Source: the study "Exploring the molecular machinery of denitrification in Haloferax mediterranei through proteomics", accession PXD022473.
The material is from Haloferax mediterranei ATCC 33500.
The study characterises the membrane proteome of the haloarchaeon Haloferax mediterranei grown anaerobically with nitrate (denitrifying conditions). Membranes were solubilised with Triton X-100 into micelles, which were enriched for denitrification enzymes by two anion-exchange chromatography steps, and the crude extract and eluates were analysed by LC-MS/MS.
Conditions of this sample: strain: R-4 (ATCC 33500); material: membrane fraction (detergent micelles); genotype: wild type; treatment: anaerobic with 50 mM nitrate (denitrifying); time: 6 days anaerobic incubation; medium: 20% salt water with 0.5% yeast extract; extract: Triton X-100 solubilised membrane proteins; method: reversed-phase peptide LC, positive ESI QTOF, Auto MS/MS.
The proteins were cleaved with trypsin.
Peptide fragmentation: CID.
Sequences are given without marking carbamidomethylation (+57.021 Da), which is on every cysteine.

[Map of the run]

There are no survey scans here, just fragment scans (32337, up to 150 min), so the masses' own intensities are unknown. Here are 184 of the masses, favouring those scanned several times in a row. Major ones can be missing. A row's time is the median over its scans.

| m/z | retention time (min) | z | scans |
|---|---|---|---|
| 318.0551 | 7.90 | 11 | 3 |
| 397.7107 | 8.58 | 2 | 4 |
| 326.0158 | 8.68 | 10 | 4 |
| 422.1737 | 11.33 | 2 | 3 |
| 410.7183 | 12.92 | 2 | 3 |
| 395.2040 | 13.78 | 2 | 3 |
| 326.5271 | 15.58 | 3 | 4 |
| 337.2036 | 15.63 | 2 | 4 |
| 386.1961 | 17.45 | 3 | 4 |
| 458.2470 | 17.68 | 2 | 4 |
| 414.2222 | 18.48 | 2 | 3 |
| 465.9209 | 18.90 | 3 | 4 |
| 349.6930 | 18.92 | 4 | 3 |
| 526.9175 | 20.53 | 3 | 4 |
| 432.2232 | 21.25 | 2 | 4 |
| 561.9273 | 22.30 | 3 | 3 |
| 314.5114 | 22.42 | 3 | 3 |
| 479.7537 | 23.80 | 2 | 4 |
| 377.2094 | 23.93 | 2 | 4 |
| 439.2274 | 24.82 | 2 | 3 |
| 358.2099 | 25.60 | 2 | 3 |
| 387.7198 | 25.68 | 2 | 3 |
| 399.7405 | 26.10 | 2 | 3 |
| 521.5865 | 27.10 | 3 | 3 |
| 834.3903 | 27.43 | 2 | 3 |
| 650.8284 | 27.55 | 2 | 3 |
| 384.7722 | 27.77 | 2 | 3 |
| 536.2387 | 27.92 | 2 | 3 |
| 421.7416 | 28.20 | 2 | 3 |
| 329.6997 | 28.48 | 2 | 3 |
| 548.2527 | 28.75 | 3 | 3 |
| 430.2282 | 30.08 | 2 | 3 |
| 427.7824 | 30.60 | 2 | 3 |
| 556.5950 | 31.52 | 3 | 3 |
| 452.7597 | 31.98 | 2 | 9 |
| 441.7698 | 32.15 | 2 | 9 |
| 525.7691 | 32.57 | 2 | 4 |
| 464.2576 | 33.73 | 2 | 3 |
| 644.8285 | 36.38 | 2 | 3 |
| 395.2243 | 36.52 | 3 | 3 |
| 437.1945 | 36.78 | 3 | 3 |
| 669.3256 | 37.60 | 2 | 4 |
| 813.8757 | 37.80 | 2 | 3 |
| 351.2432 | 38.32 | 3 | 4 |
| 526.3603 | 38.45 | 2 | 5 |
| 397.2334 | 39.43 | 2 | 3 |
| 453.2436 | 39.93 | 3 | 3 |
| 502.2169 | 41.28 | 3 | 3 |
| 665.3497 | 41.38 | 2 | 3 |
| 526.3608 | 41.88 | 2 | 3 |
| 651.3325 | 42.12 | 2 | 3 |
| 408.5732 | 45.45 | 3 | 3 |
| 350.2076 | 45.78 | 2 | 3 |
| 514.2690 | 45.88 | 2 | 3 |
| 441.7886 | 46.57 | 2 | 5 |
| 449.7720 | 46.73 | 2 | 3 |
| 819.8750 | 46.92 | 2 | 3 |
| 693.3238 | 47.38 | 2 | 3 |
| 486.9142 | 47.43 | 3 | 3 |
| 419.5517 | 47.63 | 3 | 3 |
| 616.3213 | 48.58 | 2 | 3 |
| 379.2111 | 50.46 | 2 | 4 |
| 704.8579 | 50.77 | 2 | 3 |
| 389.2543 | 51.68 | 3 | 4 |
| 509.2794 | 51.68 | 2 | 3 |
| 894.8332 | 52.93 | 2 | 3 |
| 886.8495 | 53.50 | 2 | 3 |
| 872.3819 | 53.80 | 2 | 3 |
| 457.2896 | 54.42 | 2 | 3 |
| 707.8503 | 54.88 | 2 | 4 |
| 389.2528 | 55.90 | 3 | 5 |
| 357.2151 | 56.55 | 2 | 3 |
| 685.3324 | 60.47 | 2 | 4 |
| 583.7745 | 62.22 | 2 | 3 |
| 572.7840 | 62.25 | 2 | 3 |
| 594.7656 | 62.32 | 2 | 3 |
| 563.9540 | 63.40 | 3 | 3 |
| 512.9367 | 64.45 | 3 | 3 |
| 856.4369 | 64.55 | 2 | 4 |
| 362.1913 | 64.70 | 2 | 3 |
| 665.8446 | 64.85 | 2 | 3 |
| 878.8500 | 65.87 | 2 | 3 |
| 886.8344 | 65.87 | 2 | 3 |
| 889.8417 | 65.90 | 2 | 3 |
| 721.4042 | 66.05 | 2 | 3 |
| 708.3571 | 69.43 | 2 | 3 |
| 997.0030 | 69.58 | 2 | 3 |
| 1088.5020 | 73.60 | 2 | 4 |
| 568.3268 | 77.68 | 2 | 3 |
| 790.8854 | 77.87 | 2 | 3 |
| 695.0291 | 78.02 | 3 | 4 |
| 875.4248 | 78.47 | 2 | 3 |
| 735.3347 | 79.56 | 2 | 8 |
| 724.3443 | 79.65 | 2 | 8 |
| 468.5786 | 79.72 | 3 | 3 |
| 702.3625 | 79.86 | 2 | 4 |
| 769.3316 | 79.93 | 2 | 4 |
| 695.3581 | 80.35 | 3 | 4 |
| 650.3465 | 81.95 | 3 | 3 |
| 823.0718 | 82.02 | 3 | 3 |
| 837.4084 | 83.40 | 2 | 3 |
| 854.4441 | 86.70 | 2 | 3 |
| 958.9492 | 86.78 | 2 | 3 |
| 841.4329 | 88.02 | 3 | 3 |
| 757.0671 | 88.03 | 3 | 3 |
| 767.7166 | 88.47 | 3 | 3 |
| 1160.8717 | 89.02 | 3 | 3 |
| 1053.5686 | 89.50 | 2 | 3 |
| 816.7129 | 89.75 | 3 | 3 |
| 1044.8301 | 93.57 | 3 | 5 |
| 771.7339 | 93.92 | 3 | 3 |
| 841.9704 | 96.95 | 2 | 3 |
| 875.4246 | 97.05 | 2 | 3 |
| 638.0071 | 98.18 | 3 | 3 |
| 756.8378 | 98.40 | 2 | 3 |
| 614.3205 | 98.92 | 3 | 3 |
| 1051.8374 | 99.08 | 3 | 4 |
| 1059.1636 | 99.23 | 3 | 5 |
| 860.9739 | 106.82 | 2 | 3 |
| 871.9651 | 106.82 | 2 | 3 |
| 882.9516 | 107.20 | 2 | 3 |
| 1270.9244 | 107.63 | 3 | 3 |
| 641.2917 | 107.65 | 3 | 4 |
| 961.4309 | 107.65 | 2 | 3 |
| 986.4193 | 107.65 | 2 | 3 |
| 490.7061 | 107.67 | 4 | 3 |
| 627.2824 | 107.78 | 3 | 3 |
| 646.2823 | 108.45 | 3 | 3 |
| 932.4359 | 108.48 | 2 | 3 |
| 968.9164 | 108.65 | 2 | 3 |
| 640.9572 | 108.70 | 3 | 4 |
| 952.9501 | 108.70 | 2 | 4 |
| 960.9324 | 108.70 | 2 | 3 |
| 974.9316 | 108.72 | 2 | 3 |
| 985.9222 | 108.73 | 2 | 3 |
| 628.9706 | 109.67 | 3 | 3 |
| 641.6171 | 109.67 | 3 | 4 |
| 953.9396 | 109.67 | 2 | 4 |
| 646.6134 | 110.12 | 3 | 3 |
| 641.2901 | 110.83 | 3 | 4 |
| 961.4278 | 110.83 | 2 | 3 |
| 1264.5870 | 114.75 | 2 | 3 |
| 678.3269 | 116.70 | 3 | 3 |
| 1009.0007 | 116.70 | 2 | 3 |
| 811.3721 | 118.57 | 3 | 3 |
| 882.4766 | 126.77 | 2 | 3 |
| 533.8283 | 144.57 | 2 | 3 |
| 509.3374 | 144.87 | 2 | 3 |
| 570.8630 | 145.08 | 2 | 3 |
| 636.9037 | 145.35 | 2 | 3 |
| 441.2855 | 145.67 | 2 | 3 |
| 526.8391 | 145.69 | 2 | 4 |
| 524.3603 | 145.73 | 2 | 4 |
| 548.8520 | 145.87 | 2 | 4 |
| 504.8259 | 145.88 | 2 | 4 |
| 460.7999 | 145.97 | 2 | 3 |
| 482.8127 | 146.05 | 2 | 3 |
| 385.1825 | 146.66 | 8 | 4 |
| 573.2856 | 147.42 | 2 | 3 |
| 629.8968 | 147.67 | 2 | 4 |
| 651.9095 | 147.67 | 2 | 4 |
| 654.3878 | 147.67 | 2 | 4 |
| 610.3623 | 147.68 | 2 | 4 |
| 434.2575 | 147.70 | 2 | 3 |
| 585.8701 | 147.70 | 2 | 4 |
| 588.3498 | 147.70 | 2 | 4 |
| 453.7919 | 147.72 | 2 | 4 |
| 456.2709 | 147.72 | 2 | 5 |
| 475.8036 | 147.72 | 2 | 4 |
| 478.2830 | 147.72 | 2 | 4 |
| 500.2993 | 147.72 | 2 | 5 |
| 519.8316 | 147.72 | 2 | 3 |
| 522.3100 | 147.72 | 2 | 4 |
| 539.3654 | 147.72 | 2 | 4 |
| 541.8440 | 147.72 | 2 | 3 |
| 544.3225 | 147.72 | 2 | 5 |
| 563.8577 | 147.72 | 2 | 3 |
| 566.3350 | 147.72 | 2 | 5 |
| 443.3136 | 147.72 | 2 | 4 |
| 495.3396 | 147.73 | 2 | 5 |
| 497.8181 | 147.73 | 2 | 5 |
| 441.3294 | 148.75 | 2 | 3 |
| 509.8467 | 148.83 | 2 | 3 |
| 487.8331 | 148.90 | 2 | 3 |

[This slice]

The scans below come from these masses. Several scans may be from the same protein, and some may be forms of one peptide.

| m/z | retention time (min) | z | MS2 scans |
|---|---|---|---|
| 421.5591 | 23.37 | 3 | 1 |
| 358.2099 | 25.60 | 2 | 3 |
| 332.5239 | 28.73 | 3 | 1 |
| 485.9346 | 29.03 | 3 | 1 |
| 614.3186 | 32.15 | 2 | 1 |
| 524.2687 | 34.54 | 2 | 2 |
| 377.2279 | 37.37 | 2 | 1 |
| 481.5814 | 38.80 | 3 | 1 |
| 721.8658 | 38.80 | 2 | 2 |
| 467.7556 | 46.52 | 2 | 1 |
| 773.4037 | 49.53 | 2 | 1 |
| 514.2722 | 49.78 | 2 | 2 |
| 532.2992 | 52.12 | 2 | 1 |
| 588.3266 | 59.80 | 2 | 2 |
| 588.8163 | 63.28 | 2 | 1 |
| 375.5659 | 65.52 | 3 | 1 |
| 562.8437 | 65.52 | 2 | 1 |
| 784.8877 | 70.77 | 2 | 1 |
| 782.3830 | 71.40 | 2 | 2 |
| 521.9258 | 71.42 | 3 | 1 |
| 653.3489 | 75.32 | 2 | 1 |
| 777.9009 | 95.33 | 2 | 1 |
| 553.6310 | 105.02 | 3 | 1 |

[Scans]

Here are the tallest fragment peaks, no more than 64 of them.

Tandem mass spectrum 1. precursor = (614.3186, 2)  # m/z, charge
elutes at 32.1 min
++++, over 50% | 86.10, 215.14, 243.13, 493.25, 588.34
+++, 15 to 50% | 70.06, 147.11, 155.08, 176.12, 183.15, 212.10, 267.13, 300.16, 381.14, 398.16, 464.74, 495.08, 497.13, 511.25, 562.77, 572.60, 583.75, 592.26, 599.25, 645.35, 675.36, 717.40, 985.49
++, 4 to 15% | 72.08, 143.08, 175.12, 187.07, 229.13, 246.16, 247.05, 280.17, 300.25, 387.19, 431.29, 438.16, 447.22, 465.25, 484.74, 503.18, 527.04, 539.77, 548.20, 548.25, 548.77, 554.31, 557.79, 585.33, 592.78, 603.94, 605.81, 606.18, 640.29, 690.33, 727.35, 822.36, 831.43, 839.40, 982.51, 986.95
Explained peaks:
493.25 → y10(2+)
243.13 → b2
86.10 → immonium L/I
215.14 → a2
588.34 → y6
464.74 → y9(2+)
511.25 → b5
398.16 → EGPN internal
70.06 → immonium P
212.10 → PN internal
155.08 → GP internal
300.16 → b3
640.29 → b6
229.13 → y2-NH3
246.16 → y2
831.43 → y8
548.77 → y11-H2O(2+)
605.81 → prec-NH3(2+)
ID: IEGPNEGTAIAR
How sure: confident, 99%
From: AAA family ATPase (spoVK, I3R831)

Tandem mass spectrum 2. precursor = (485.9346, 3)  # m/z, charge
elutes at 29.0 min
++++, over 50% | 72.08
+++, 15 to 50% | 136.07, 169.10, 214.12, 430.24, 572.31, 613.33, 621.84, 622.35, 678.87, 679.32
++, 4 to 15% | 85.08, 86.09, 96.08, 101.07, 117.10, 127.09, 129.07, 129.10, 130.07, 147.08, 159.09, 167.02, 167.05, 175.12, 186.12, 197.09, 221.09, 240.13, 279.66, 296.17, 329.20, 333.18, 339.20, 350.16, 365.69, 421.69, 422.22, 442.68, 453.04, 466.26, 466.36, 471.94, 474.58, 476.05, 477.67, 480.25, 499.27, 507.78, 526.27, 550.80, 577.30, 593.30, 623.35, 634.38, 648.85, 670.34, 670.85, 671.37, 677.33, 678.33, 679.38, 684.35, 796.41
Explained peaks:
72.08 → immonium V
214.12 → b2
621.84 → y11(2+)
430.24 → y4
572.31 → y10(2+)
613.33 → b5
678.87 → y12(2+)
507.78 → y9(2+)
197.09 → b2-NH3
175.12 → y1
499.27 → y9-NH3(2+)
186.12 → a2
670.34 → y12-NH3(2+)
329.20 → y6(2+)
ID: VNVEK(carb)ADVKPASR
How sure: leaning, 75%
Could also be: VNVEKADVK(carb)PASR - doubtful, 15%
From: AAA family ATPase (spoVK, I3R831)

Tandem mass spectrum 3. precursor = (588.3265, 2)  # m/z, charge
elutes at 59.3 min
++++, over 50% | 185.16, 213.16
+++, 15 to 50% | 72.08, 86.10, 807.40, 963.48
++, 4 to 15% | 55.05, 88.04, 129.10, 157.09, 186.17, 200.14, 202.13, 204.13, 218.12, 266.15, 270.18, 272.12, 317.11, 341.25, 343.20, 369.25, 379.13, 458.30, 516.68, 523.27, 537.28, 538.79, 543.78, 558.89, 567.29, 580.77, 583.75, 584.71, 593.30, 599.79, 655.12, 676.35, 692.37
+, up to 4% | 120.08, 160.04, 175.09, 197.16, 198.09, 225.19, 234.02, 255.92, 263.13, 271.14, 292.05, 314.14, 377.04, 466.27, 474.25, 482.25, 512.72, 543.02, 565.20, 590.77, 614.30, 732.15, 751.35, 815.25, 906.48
Explained peaks:
185.16 → a2
213.16 → b2
963.48 → y10
86.10 → immonium L/I
72.08 → immonium V
807.40 → y8
270.18 → b3
341.25 → a4
129.10 → y1-H2O
692.37 → y7
593.30 → y6
369.25 → b4
88.04 → immonium D
272.12 → GVD internal
538.79 → y11(2+)
120.08 → immonium F
466.27 → b5-H2O
906.48 → y9
482.25 → y10(2+)
271.14 → VNG internal
ID: VIGVDVNGFGAK
How sure: confident, 99%
From: Uncharacterized protein (HFX_0389, I3R1L5)

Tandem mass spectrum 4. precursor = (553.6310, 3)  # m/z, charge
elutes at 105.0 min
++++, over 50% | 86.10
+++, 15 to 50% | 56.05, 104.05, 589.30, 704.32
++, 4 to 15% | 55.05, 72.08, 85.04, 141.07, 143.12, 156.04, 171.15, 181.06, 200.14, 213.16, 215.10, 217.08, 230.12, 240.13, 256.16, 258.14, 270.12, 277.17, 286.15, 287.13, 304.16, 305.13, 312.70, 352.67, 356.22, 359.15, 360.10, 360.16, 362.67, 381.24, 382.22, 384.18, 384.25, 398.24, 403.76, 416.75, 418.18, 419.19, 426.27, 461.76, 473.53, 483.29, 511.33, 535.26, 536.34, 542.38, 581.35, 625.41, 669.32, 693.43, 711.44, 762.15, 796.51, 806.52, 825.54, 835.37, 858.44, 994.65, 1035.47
Explained peaks:
86.10 → immonium L/I
704.32 → y6
104.05 → immonium M
589.30 → y5
304.16 → y2
693.43 → b7-H2O
419.19 → y3
171.15 → a2
352.67 → y6(2+)
835.37 → y7
1035.47 → y9
426.27 → AQLL internal
398.24 → b4
418.18 → y7(2+)
72.08 → immonium V
286.15 → y2-H2O
287.13 → y2-NH3
511.33 → b5
806.52 → b8-H2O
711.44 → b7
ID: VVAQLLSLMDGLDER
How sure: confident, 99%
From: AAA family ATPase (spoVK, I3R831)

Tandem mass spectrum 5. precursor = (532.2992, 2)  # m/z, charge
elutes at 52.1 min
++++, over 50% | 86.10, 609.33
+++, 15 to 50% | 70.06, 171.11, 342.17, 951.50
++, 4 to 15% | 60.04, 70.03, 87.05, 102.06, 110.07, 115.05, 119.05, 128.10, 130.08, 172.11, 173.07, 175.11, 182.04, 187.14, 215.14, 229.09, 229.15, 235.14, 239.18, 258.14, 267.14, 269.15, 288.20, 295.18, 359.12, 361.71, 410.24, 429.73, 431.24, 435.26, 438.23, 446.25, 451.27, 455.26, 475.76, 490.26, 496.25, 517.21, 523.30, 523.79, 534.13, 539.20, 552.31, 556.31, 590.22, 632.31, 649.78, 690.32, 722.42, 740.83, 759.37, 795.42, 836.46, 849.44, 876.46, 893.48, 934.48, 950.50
Explained peaks:
86.10 → immonium L/I
609.33 → y5
171.11 → b2
342.17 → b4
950.50 → y9
893.48 → y8
475.76 → y9(2+)
722.42 → y6
451.27 → y3
552.31 → y4
836.46 → y7
438.23 → b5-NH3
523.30 → prec-H2O(2+)
523.79 → prec-NH3(2+)
876.46 → y8-NH3
229.09 → GGN internal
361.71 → y6(2+)
288.20 → y2
759.37 → b8-NH3
455.26 → b5
87.05 → immonium N
ID: IGGNIGTYIR
How sure: confident, 99%
From: AAA family ATPase (spoVK, I3R831)

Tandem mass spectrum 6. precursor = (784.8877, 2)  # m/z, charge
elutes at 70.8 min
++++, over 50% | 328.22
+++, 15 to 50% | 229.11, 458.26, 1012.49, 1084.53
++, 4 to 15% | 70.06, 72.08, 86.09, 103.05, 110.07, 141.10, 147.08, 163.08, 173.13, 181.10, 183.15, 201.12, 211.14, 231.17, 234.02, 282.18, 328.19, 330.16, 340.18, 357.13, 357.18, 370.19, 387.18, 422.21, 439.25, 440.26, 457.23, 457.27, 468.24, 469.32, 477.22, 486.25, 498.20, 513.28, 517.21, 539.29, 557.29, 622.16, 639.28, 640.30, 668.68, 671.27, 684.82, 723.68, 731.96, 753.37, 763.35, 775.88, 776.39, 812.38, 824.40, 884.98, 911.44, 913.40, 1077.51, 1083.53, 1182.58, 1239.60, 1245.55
Explained peaks:
1012.49 → y9
1084.53 → y10 13C
640.30 → y5
387.18 → b4
824.40 → y7
1083.53 → y10
72.08 → immonium V
1239.60 → y12
911.44 → y8
468.24 → b5-H2O
486.25 → b5
173.13 → a2
357.18 → EGVA internal
753.37 → y6
539.29 → b6-H2O
776.39 → prec-NH3(2+)
557.29 → b6
86.09 → immonium L/I
201.12 → b2
330.16 → b3
477.22 → y4
1182.58 → y11
684.82 → y13(2+)
775.88 → prec-H2O(2+)
ID: SIEGVATSALYAACR
How sure: confident, 99%
From: Transcription initiation factor IIB (tfb5, I3R4T9)

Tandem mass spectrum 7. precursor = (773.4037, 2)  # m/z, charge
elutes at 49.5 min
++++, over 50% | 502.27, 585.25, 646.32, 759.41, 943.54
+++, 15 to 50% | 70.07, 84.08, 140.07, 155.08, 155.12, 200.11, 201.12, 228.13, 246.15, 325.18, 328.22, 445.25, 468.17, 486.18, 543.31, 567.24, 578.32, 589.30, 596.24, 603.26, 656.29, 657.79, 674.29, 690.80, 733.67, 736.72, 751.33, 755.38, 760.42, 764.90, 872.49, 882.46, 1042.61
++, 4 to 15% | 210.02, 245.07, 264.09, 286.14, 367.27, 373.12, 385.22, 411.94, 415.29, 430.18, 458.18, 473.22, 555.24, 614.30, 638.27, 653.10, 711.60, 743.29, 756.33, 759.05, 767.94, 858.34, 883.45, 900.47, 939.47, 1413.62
Explained peaks:
759.41 → y8
646.32 → y7
943.54 → y10
502.27 → y5
585.25 → b6-H2O
486.18 → b5-H2O
872.49 → y9
589.30 → y6
674.29 → b7
246.15 → y2
764.90 → prec-NH3(2+)
445.25 → y4
656.29 → b7-H2O
603.26 → b6
1042.61 → y11
882.46 → b9-H2O
245.07 → b2
900.47 → b9
939.47 → b10-H2O
ID: EDASTVALIGSGAQAR
How sure: fairly confident, 90%
From: Ornithine cyclodeaminase (ocd1, I3R8I3)

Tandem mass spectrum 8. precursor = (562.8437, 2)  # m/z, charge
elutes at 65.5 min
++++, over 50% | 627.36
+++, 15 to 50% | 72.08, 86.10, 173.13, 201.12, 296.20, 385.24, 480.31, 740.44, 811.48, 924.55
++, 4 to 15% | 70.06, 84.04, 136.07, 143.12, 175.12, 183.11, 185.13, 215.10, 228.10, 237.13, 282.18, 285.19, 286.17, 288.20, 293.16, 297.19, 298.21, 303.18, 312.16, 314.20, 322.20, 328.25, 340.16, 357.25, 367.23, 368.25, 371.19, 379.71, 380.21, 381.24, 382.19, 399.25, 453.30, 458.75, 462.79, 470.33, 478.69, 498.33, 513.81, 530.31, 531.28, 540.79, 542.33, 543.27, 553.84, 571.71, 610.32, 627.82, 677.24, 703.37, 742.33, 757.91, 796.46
Explained peaks:
627.36 → y5
86.10 → immonium L/I
811.48 → y7
201.12 → b2
740.44 → y6
296.20 → b3-H2O
385.24 → b4
72.08 → immonium V
924.55 → y8
173.13 → a2
480.31 → b5-H2O
70.06 → immonium P
286.17 → TIA internal
498.33 → b5
175.12 → y1
183.11 → b2-H2O
367.23 → b4-H2O
470.33 → a5
314.20 → b3
340.16 → PQN internal
288.20 → y2
530.31 → y4
84.04 → immonium Q-NH3
185.13 → IA internal
357.25 → a4
282.18 → ALP internal
610.32 → y5-NH3
553.84 → prec-H2O(2+)
298.21 → IAL internal
462.79 → y8(2+)
ID: VTIALPQNLR
How sure: confident, 99%
From: AAA family ATPase (spoVK, I3R831)

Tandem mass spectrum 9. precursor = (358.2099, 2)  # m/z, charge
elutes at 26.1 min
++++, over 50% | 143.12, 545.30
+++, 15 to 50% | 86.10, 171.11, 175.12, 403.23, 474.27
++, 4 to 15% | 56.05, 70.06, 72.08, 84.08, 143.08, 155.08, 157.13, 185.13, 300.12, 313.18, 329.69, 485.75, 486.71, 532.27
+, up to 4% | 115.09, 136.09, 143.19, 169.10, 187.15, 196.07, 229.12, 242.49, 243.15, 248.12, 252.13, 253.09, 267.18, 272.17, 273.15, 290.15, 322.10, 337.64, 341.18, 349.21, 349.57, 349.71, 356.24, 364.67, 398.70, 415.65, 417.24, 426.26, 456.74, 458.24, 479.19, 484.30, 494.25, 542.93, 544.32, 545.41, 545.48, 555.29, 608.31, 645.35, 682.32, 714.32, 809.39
Explained peaks:
143.12 → a2
545.30 → y5
86.10 → immonium L/I
171.11 → b2
474.27 → y4
403.23 → y3
175.12 → y1
157.13 → LA-CO internal
185.13 → LA internal
313.18 → b4
329.69 → y6(2+)
143.08 → AA internal
115.09 → AA-CO internal
290.15 → y2
426.26 → b5
349.21 → prec-H2O(2+)
229.12 → y4-NH3(2+)
ID: GLAAIDR
How sure: confident, 99%
From: AAA family ATPase (spoVK, I3R831)

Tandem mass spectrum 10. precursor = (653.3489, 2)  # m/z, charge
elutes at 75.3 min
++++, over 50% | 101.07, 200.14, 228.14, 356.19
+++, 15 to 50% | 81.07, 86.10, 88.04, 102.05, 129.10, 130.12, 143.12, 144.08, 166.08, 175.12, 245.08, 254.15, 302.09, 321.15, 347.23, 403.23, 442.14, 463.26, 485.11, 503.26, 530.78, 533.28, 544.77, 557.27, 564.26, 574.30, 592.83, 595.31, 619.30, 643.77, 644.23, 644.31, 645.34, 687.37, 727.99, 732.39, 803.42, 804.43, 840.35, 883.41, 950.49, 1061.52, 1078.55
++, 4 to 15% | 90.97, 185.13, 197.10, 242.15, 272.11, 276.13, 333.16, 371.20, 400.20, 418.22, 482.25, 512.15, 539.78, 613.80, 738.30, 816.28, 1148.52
Explained peaks:
228.14 → b2
200.14 → a2
101.07 → immonium Q
356.19 → b3
950.49 → y8
88.04 → immonium D
803.42 → y7
86.10 → immonium L/I
619.30 → y5
1078.55 → y9
530.78 → y9-H2O(2+)
732.39 → y6
175.12 → y1
403.23 → y3
574.30 → b5
503.26 → b4
557.27 → b5-NH3
687.37 → b6
1061.52 → y9-NH3
185.13 → AL internal
276.13 → QF internal
539.78 → y9(2+)
242.15 → LQ internal
ID: NLQFALSEIDR
How sure: fairly confident, 90%
From: Transcription initiation factor IIB (tfb5, I3R4T9)

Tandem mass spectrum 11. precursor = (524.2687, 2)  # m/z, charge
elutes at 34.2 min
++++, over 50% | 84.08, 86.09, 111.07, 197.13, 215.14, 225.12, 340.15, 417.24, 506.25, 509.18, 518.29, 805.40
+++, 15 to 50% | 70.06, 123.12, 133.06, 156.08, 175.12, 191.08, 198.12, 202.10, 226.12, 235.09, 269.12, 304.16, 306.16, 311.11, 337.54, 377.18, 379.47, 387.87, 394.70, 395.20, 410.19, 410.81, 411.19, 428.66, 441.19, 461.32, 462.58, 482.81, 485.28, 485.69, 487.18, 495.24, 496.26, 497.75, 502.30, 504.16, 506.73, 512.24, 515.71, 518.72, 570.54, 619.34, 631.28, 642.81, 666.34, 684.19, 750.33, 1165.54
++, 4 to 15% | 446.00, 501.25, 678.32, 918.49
Explained peaks:
340.15 → b3-H2O
417.24 → y3
86.09 → immonium L/I
518.29 → y4
215.14 → a2
805.40 → y7
619.34 → y5
304.16 → y2
411.19 → b4-H2O
175.12 → y1
512.24 → b5-H2O
918.49 → y8
ID: ELDATTIER
How sure: confident, 99%
From: Ornithine cyclodeaminase (ocd1, I3R8I3)

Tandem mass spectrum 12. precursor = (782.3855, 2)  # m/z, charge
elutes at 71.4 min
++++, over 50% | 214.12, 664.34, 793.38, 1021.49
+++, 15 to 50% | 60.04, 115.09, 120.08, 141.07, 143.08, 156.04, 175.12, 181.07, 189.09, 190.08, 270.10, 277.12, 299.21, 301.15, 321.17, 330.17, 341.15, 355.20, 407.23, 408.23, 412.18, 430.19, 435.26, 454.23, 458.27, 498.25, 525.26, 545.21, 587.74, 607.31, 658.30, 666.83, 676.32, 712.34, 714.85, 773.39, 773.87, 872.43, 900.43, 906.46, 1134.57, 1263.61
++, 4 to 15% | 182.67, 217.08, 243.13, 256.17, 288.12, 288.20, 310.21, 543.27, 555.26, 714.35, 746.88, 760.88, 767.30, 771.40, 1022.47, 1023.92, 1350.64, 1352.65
Explained peaks:
664.34 → y6
1021.49 → y9
793.38 → y7
214.12 → b3
175.12 → y1
906.46 → y8
412.18 → b5-H2O
115.09 → a2
658.30 → b7
1134.57 → y10
430.19 → b5
607.31 → y5
773.87 → prec-NH3(2+)
143.08 → b2
435.26 → y3
900.43 → b9
60.04 → immonium S
301.15 → b4
270.10 → ASE-H2O internal
189.09 → SE-CO internal
773.39 → prec-H2O(2+)
525.26 → b6-H2O
1263.61 → y11
120.08 → immonium F
872.43 → a9
666.83 → y12-H2O(2+)
288.12 → ASE internal
243.13 → EL internal
543.27 → b6
1350.64 → y12
217.08 → SE internal
771.40 → b8
746.88 → y14(2+)
288.20 → y2
ID: AAASELDLEGGDFIR
How sure: confident, 99%
From: AAA family ATPase (spoVK, I3R831)

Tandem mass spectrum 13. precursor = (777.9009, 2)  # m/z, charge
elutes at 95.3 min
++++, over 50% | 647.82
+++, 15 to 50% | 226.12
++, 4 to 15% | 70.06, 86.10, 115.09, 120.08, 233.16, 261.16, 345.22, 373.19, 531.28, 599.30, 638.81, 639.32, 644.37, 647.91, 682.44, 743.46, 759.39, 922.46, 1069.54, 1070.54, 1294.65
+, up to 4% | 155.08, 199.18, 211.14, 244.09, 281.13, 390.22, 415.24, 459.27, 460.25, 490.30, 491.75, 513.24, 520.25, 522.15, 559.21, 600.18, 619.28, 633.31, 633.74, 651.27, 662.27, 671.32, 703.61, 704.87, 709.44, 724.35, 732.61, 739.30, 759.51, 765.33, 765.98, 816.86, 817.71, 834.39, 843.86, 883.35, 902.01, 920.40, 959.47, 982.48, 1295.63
Explained peaks:
647.82 → y11(2+)
226.12 → PQ internal
233.16 → a2
120.08 → immonium F
531.28 → y5
922.46 → y8
70.06 → immonium P
261.16 → b2
644.37 → y6
373.19 → PQF internal
1294.65 → y11
639.32 → y11-NH3(2+)
86.10 → immonium L/I
599.30 → y10(2+)
1070.54 → y9 13C
345.22 → y3
759.39 → y7
1069.54 → y9
638.81 → y11-H2O(2+)
651.27 → PQFYD internal
211.14 → LP internal
460.25 → y4
ID: FLPQFYDLADAVR
How sure: confident, 99%
From: HD domain-containing protein (HFX_1176, I3R3S9)

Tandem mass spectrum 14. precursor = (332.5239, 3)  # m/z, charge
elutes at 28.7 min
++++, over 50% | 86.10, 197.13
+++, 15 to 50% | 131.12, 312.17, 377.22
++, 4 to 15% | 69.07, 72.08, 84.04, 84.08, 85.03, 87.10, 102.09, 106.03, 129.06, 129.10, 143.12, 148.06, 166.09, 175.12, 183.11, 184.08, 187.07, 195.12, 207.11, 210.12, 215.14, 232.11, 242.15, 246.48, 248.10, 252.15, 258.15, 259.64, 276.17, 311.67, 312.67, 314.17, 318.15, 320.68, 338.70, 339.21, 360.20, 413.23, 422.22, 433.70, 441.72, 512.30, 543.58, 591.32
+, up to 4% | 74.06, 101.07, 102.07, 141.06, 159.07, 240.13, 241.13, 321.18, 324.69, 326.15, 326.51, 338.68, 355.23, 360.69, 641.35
Explained peaks:
86.10 → immonium L/I
312.17 → y5-NH3(2+)
377.22 → y6(2+)
175.12 → y1
512.30 → y4
311.67 → y5-H2O(2+)
320.68 → y5(2+)
413.23 → y3
276.17 → y2
207.11 → y3(2+)
84.04 → immonium E-H2O
72.08 → immonium V
215.14 → a2
ID: EILQVHTR
How sure: fairly confident, 90%
From: AAA family ATPase (spoVK, I3R831)

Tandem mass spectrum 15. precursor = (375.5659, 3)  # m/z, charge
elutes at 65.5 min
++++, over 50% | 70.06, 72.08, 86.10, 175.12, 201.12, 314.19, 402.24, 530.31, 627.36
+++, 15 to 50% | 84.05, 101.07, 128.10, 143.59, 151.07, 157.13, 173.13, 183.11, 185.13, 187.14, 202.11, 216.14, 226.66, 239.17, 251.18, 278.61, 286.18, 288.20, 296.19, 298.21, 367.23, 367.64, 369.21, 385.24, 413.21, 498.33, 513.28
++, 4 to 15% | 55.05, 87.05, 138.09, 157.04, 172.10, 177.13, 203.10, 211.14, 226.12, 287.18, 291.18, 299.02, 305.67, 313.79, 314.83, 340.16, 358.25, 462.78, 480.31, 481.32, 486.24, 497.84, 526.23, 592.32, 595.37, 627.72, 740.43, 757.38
Same neutral mass as scan 8, in a different charge state and at about the same time. Shared peaks include scan 8's b4, b5, y1, y2, y4, y5, y6 and y8(2+).
Explained peaks:
314.19 → y5(2+)
70.06 → immonium P
86.10 → immonium L/I
402.24 → y3
72.08 → immonium V
175.12 → y1
627.36 → y5
201.12 → b2
530.31 → y4
385.24 → b4
173.13 → a2
367.23 → b4-H2O
498.33 → b5
157.13 → IA-CO internal
183.11 → b2-H2O
513.28 → y4-NH3
286.18 → TIA internal
296.19 → b3-H2O
288.20 → y2
185.13 → IA internal
101.07 → immonium Q
462.78 → y8(2+)
87.05 → immonium N
595.37 → b6
305.67 → y5-NH3(2+)
480.31 → b5-H2O
211.14 → LP internal
740.43 → y6
226.12 → PQ internal
340.16 → PQN internal
ID: VTIALPQNLR
How sure: confident, 99%
From: AAA family ATPase (spoVK, I3R831)

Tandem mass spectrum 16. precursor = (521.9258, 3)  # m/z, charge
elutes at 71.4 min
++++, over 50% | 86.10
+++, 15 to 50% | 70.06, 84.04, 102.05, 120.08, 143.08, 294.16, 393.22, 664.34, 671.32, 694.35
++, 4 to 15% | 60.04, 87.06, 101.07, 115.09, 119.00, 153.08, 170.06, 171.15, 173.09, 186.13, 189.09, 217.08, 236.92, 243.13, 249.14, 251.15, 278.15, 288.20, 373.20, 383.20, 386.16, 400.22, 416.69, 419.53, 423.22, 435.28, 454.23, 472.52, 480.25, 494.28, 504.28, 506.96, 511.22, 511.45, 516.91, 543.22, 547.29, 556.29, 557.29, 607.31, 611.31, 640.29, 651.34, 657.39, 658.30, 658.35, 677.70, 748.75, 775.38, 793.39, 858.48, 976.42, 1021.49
The same neutral mass as scan 12, at another charge and at about the same time. Recurring here: scan 12's b2, b7, y2, y5, y6, y7 and y9.
Explained peaks:
86.10 → immonium L/I
664.34 → y6
143.08 → b2
120.08 → immonium F
102.05 → immonium E
84.04 → immonium E-H2O
115.09 → a2
793.39 → y7
607.31 → y5
658.30 → b7
1021.49 → y9
60.04 → immonium S
288.20 → y2
775.38 → y7-H2O
435.28 → y3
640.29 → b7-H2O
ID: AAASELDLEGGDFIR
How sure: confident, 99%
From: AAA family ATPase (spoVK, I3R831)

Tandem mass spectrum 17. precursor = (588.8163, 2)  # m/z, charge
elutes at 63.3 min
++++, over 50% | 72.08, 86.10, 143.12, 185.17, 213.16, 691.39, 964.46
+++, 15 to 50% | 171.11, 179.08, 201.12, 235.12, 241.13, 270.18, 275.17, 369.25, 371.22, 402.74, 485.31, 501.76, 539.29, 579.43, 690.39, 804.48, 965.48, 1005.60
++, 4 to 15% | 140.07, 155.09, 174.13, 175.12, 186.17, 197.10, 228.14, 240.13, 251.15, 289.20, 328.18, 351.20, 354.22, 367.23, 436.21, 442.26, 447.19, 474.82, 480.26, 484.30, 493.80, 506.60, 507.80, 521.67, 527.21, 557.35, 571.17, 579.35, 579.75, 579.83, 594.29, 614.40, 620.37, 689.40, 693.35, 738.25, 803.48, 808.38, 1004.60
Compared with scan 3, the neutral mass is about 0.98 Da heavier. Shared peaks include that scan's b2, b3 and b4. Moved by the same mass, divided by the ion's charge: scan 3's y6 to 594.29, y7 to 693.35, y8 to 808.38, y10 to 964.46, y11(2+) to 539.29.
Explained peaks:
213.16 → b2
86.10 → immonium L/I
964.46 → y10
185.17 → a2
72.08 → immonium V
171.11 → IG internal
270.18 → b3
201.12 → y2-NH3
539.29 → y11(2+)
275.17 → y3
369.25 → b4
594.29 → y6
693.35 → y7
808.38 → y8
ID: VIGVDVN(deam)GFGAK
How sure: fairly confident, 95%
From: Uncharacterized protein (HFX_0389, I3R1L5)

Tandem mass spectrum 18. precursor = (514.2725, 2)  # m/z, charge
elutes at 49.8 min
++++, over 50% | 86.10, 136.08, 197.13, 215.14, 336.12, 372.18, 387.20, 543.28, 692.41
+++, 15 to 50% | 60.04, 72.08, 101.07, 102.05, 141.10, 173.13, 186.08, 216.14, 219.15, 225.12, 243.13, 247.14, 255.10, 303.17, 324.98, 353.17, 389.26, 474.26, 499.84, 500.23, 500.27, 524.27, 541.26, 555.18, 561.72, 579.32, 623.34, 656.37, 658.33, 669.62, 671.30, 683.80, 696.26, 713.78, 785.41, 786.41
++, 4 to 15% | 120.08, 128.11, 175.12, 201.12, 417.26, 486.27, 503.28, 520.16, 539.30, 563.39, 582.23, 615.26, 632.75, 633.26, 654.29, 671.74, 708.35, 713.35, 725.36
Explained peaks:
215.14 → a2
86.10 → immonium L/I
387.20 → y3
372.18 → b3
543.28 → y5
623.34 → b6-H2O
102.05 → a1
72.08 → immonium V
225.12 → b2-H2O
243.13 → b2
656.37 → y6
524.27 → b5-H2O
785.41 → y7
175.12 → y1
486.27 → y4
ID: EIEIGVPDR
How sure: confident, 99%
From: AAA family ATPase (spoVK, I3R831)

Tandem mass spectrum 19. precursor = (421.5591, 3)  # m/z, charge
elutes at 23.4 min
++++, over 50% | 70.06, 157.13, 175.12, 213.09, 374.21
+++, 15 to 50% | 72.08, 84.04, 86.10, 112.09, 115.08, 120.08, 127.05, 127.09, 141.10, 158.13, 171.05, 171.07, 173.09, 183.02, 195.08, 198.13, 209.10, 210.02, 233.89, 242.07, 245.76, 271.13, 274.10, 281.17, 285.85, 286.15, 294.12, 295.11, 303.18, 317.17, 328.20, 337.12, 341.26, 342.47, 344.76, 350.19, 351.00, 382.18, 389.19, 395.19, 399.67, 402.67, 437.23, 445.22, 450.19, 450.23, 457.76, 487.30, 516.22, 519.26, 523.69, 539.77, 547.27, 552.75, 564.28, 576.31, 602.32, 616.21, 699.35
Explained peaks:
374.21 → y3
175.12 → y1
70.06 → immonium P
157.13 → a2
86.10 → immonium L/I
350.19 → y6(2+)
303.18 → y2
487.30 → y4
84.04 → immonium Q-NH3
602.32 → y5
564.28 → b6
286.15 → y2-NH3
112.09 → immonium R-NH3
547.27 → b6-NH3
445.22 → b9(2+)
539.77 → y10(2+)
ID: ALAHGNPDLAQR
How sure: confident, 99%
From: Histidine kinase (phoU, I3R3U6)

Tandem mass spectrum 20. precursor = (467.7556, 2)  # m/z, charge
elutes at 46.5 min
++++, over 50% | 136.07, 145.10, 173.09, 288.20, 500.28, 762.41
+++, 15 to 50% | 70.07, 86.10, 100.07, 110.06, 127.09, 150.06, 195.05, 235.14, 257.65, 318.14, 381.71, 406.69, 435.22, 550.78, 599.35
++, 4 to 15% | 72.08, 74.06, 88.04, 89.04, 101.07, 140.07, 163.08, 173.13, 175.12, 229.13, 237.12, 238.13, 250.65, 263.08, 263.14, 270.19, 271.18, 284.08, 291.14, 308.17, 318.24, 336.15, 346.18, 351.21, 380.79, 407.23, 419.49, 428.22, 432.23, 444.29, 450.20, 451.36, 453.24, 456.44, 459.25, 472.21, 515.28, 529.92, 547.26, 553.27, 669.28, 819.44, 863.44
Explained peaks:
500.28 → y4
136.07 → immonium Y
145.10 → a2
288.20 → y2
173.09 → b2
762.41 → y6
435.22 → b4
318.14 → b3-H2O
599.35 → y5
381.71 → y6(2+)
86.10 → immonium L/I
70.07 → immonium P
432.23 → y7(2+)
250.65 → y4(2+)
175.12 → y1
72.08 → immonium V
336.15 → b3
74.06 → immonium T
407.23 → a4
88.04 → immonium D
271.18 → y2-NH3
ID: ATYVPDLR
How sure: confident, 99%
From: Ornithine cyclodeaminase (ocd1, I3R8I3)

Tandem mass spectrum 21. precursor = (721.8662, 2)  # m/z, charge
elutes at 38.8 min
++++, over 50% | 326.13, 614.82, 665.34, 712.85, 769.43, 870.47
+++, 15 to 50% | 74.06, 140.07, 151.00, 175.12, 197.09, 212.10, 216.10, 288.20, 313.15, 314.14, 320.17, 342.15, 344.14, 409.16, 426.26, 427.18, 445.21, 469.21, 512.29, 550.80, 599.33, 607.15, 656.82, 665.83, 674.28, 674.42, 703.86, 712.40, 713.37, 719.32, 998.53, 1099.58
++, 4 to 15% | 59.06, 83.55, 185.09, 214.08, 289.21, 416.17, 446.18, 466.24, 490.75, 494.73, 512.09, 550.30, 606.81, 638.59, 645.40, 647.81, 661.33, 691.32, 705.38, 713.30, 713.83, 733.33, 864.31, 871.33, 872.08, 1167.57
Explained peaks:
712.85 → prec-H2O(2+)
870.47 → y8
614.82 → y11(2+)
326.13 → b3-H2O
665.34 → y12(2+)
769.43 → y7
998.53 → y9
599.33 → y5
656.82 → y12-NH3(2+)
344.14 → b3
512.29 → y4
288.20 → y2
1099.58 → y10
427.18 → b4-H2O
175.12 → y1
712.40 → y6
713.30 → b7-H2O
550.30 → y10(2+)
ID: (ac)-ATETQTGLSSHIR
How sure: confident, 99%
From: Uncharacterized protein (HFX_0389, I3R1L5)

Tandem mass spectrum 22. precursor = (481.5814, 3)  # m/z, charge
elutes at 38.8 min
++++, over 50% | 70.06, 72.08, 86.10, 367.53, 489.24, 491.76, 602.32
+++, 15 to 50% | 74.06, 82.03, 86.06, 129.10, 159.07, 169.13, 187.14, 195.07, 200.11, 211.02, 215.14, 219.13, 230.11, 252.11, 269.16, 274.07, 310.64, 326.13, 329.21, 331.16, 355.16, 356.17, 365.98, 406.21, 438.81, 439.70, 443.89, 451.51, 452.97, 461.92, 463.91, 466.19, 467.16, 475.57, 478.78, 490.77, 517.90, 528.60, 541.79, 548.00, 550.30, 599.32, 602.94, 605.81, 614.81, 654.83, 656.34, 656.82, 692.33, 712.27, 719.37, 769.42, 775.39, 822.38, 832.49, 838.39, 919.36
The same neutral mass as scan 21, in a different charge state and at about the same time. Shared peaks include scan 21's y5, y7, y10(2+) and y11(2+).
Explained peaks:
86.10 → immonium L/I
475.57 → prec-H2O(3+)
656.82 → y12-NH3(2+)
614.81 → y11(2+)
86.06 → a1
550.30 → y10(2+)
490.77 → y9-H2O(2+)
605.81 → y11-H2O(2+)
326.13 → b3-H2O
331.16 → TQT internal
599.32 → y5
541.79 → y10-NH3(2+)
769.42 → y7
656.34 → y12-H2O(2+)
ID: (ac)-ATETQTGLSSHIR
How sure: fairly confident, 90%
From: Uncharacterized protein (HFX_0389, I3R1L5)

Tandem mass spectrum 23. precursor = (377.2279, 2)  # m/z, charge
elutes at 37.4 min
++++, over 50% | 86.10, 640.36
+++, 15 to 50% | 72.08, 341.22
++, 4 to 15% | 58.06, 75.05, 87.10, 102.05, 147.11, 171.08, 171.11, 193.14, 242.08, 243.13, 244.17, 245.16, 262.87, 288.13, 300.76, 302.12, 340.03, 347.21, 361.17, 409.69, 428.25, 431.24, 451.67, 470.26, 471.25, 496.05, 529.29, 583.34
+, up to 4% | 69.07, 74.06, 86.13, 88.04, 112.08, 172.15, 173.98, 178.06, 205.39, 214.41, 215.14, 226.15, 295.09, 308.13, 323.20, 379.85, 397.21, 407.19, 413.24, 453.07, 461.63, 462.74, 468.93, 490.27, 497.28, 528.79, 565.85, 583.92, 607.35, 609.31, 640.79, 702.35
Explained peaks:
86.10 → immonium L/I
640.36 → y6
341.22 → y3
470.26 → y4
243.13 → IE internal
102.05 → immonium E
87.10 → immonium L/I 13C
583.34 → y5
244.17 → y2
226.15 → y2-H2O
413.24 → b4
397.21 → GIEP internal
215.14 → IE-CO internal
607.35 → b6
ID: LGIEPPK
How sure: confident, 99%
From: AAA family ATPase (spoVK, I3R831)

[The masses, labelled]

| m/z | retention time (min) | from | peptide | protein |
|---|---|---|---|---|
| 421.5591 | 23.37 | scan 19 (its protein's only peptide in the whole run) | ALAHGNPDLAQR | phoU (rests on one peptide) |
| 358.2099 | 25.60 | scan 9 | GLAAIDR | spoVK |
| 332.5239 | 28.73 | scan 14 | EILQVHTR | spoVK |
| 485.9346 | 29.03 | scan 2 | VNVEK(carb)ADVKPASR (site uncertain) | spoVK |
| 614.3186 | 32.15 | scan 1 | IEGPNEGTAIAR | spoVK |
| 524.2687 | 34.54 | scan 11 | ELDATTIER | ocd1 |
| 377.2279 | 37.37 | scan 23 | LGIEPPK | spoVK |
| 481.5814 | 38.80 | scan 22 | (ac)-ATETQTGLSSHIR | Uncharacterized protein (I3R1L5) |
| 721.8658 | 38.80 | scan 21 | (ac)-ATETQTGLSSHIR | Uncharacterized protein (I3R1L5) |
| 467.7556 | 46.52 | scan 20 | ATYVPDLR | ocd1 |
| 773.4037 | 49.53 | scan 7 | EDASTVALIGSGAQAR | ocd1 |
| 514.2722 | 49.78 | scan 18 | EIEIGVPDR | spoVK |
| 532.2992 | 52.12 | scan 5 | IGGNIGTYIR | spoVK |
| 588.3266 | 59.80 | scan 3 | VIGVDVNGFGAK | Uncharacterized protein (I3R1L5) |
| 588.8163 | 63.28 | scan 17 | VIGVDVN(deam)GFGAK | Uncharacterized protein (I3R1L5) |
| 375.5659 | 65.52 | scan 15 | VTIALPQNLR | spoVK |
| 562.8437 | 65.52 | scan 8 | VTIALPQNLR | spoVK |
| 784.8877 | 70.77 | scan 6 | SIEGVATSALYAACR | tfb5 |
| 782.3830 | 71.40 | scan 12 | AAASELDLEGGDFIR | spoVK |
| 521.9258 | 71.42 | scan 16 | AAASELDLEGGDFIR | spoVK |
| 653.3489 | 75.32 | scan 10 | NLQFALSEIDR | tfb5 |
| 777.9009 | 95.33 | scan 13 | FLPQFYDLADAVR | HD domain-containing protein (I3R3S9) |
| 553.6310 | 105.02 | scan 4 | VVAQLLSLMDGLDER | spoVK |

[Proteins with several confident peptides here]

- Scans 1, 2, 4, 5, 8, 9, 12, 14, 15, 16, 18 and 23: 10 peptides of AAA family ATPase (spoVK, I3R831). These scans cover residues 16-49, 81-113, 219-225, 310-324, 352-360 and 365-372 of its 754 residues.
- Scans 3, 17, 21 and 22: 2 peptides of Uncharacterized protein (HFX_0389, I3R1L5). These scans cover residues 2-14 and 66-77 of its 104 residues.
- Scans 6 and 10: 2 peptides of Transcription initiation factor IIB (tfb5, I3R4T9). These scans cover residues 130-140 and 172-186 of its 316 residues.
- Scans 7, 11 and 20: 3 peptides of Ornithine cyclodeaminase (ocd1, I3R8I3). These scans cover residues 122-137 and 227-243 of its 332 residues.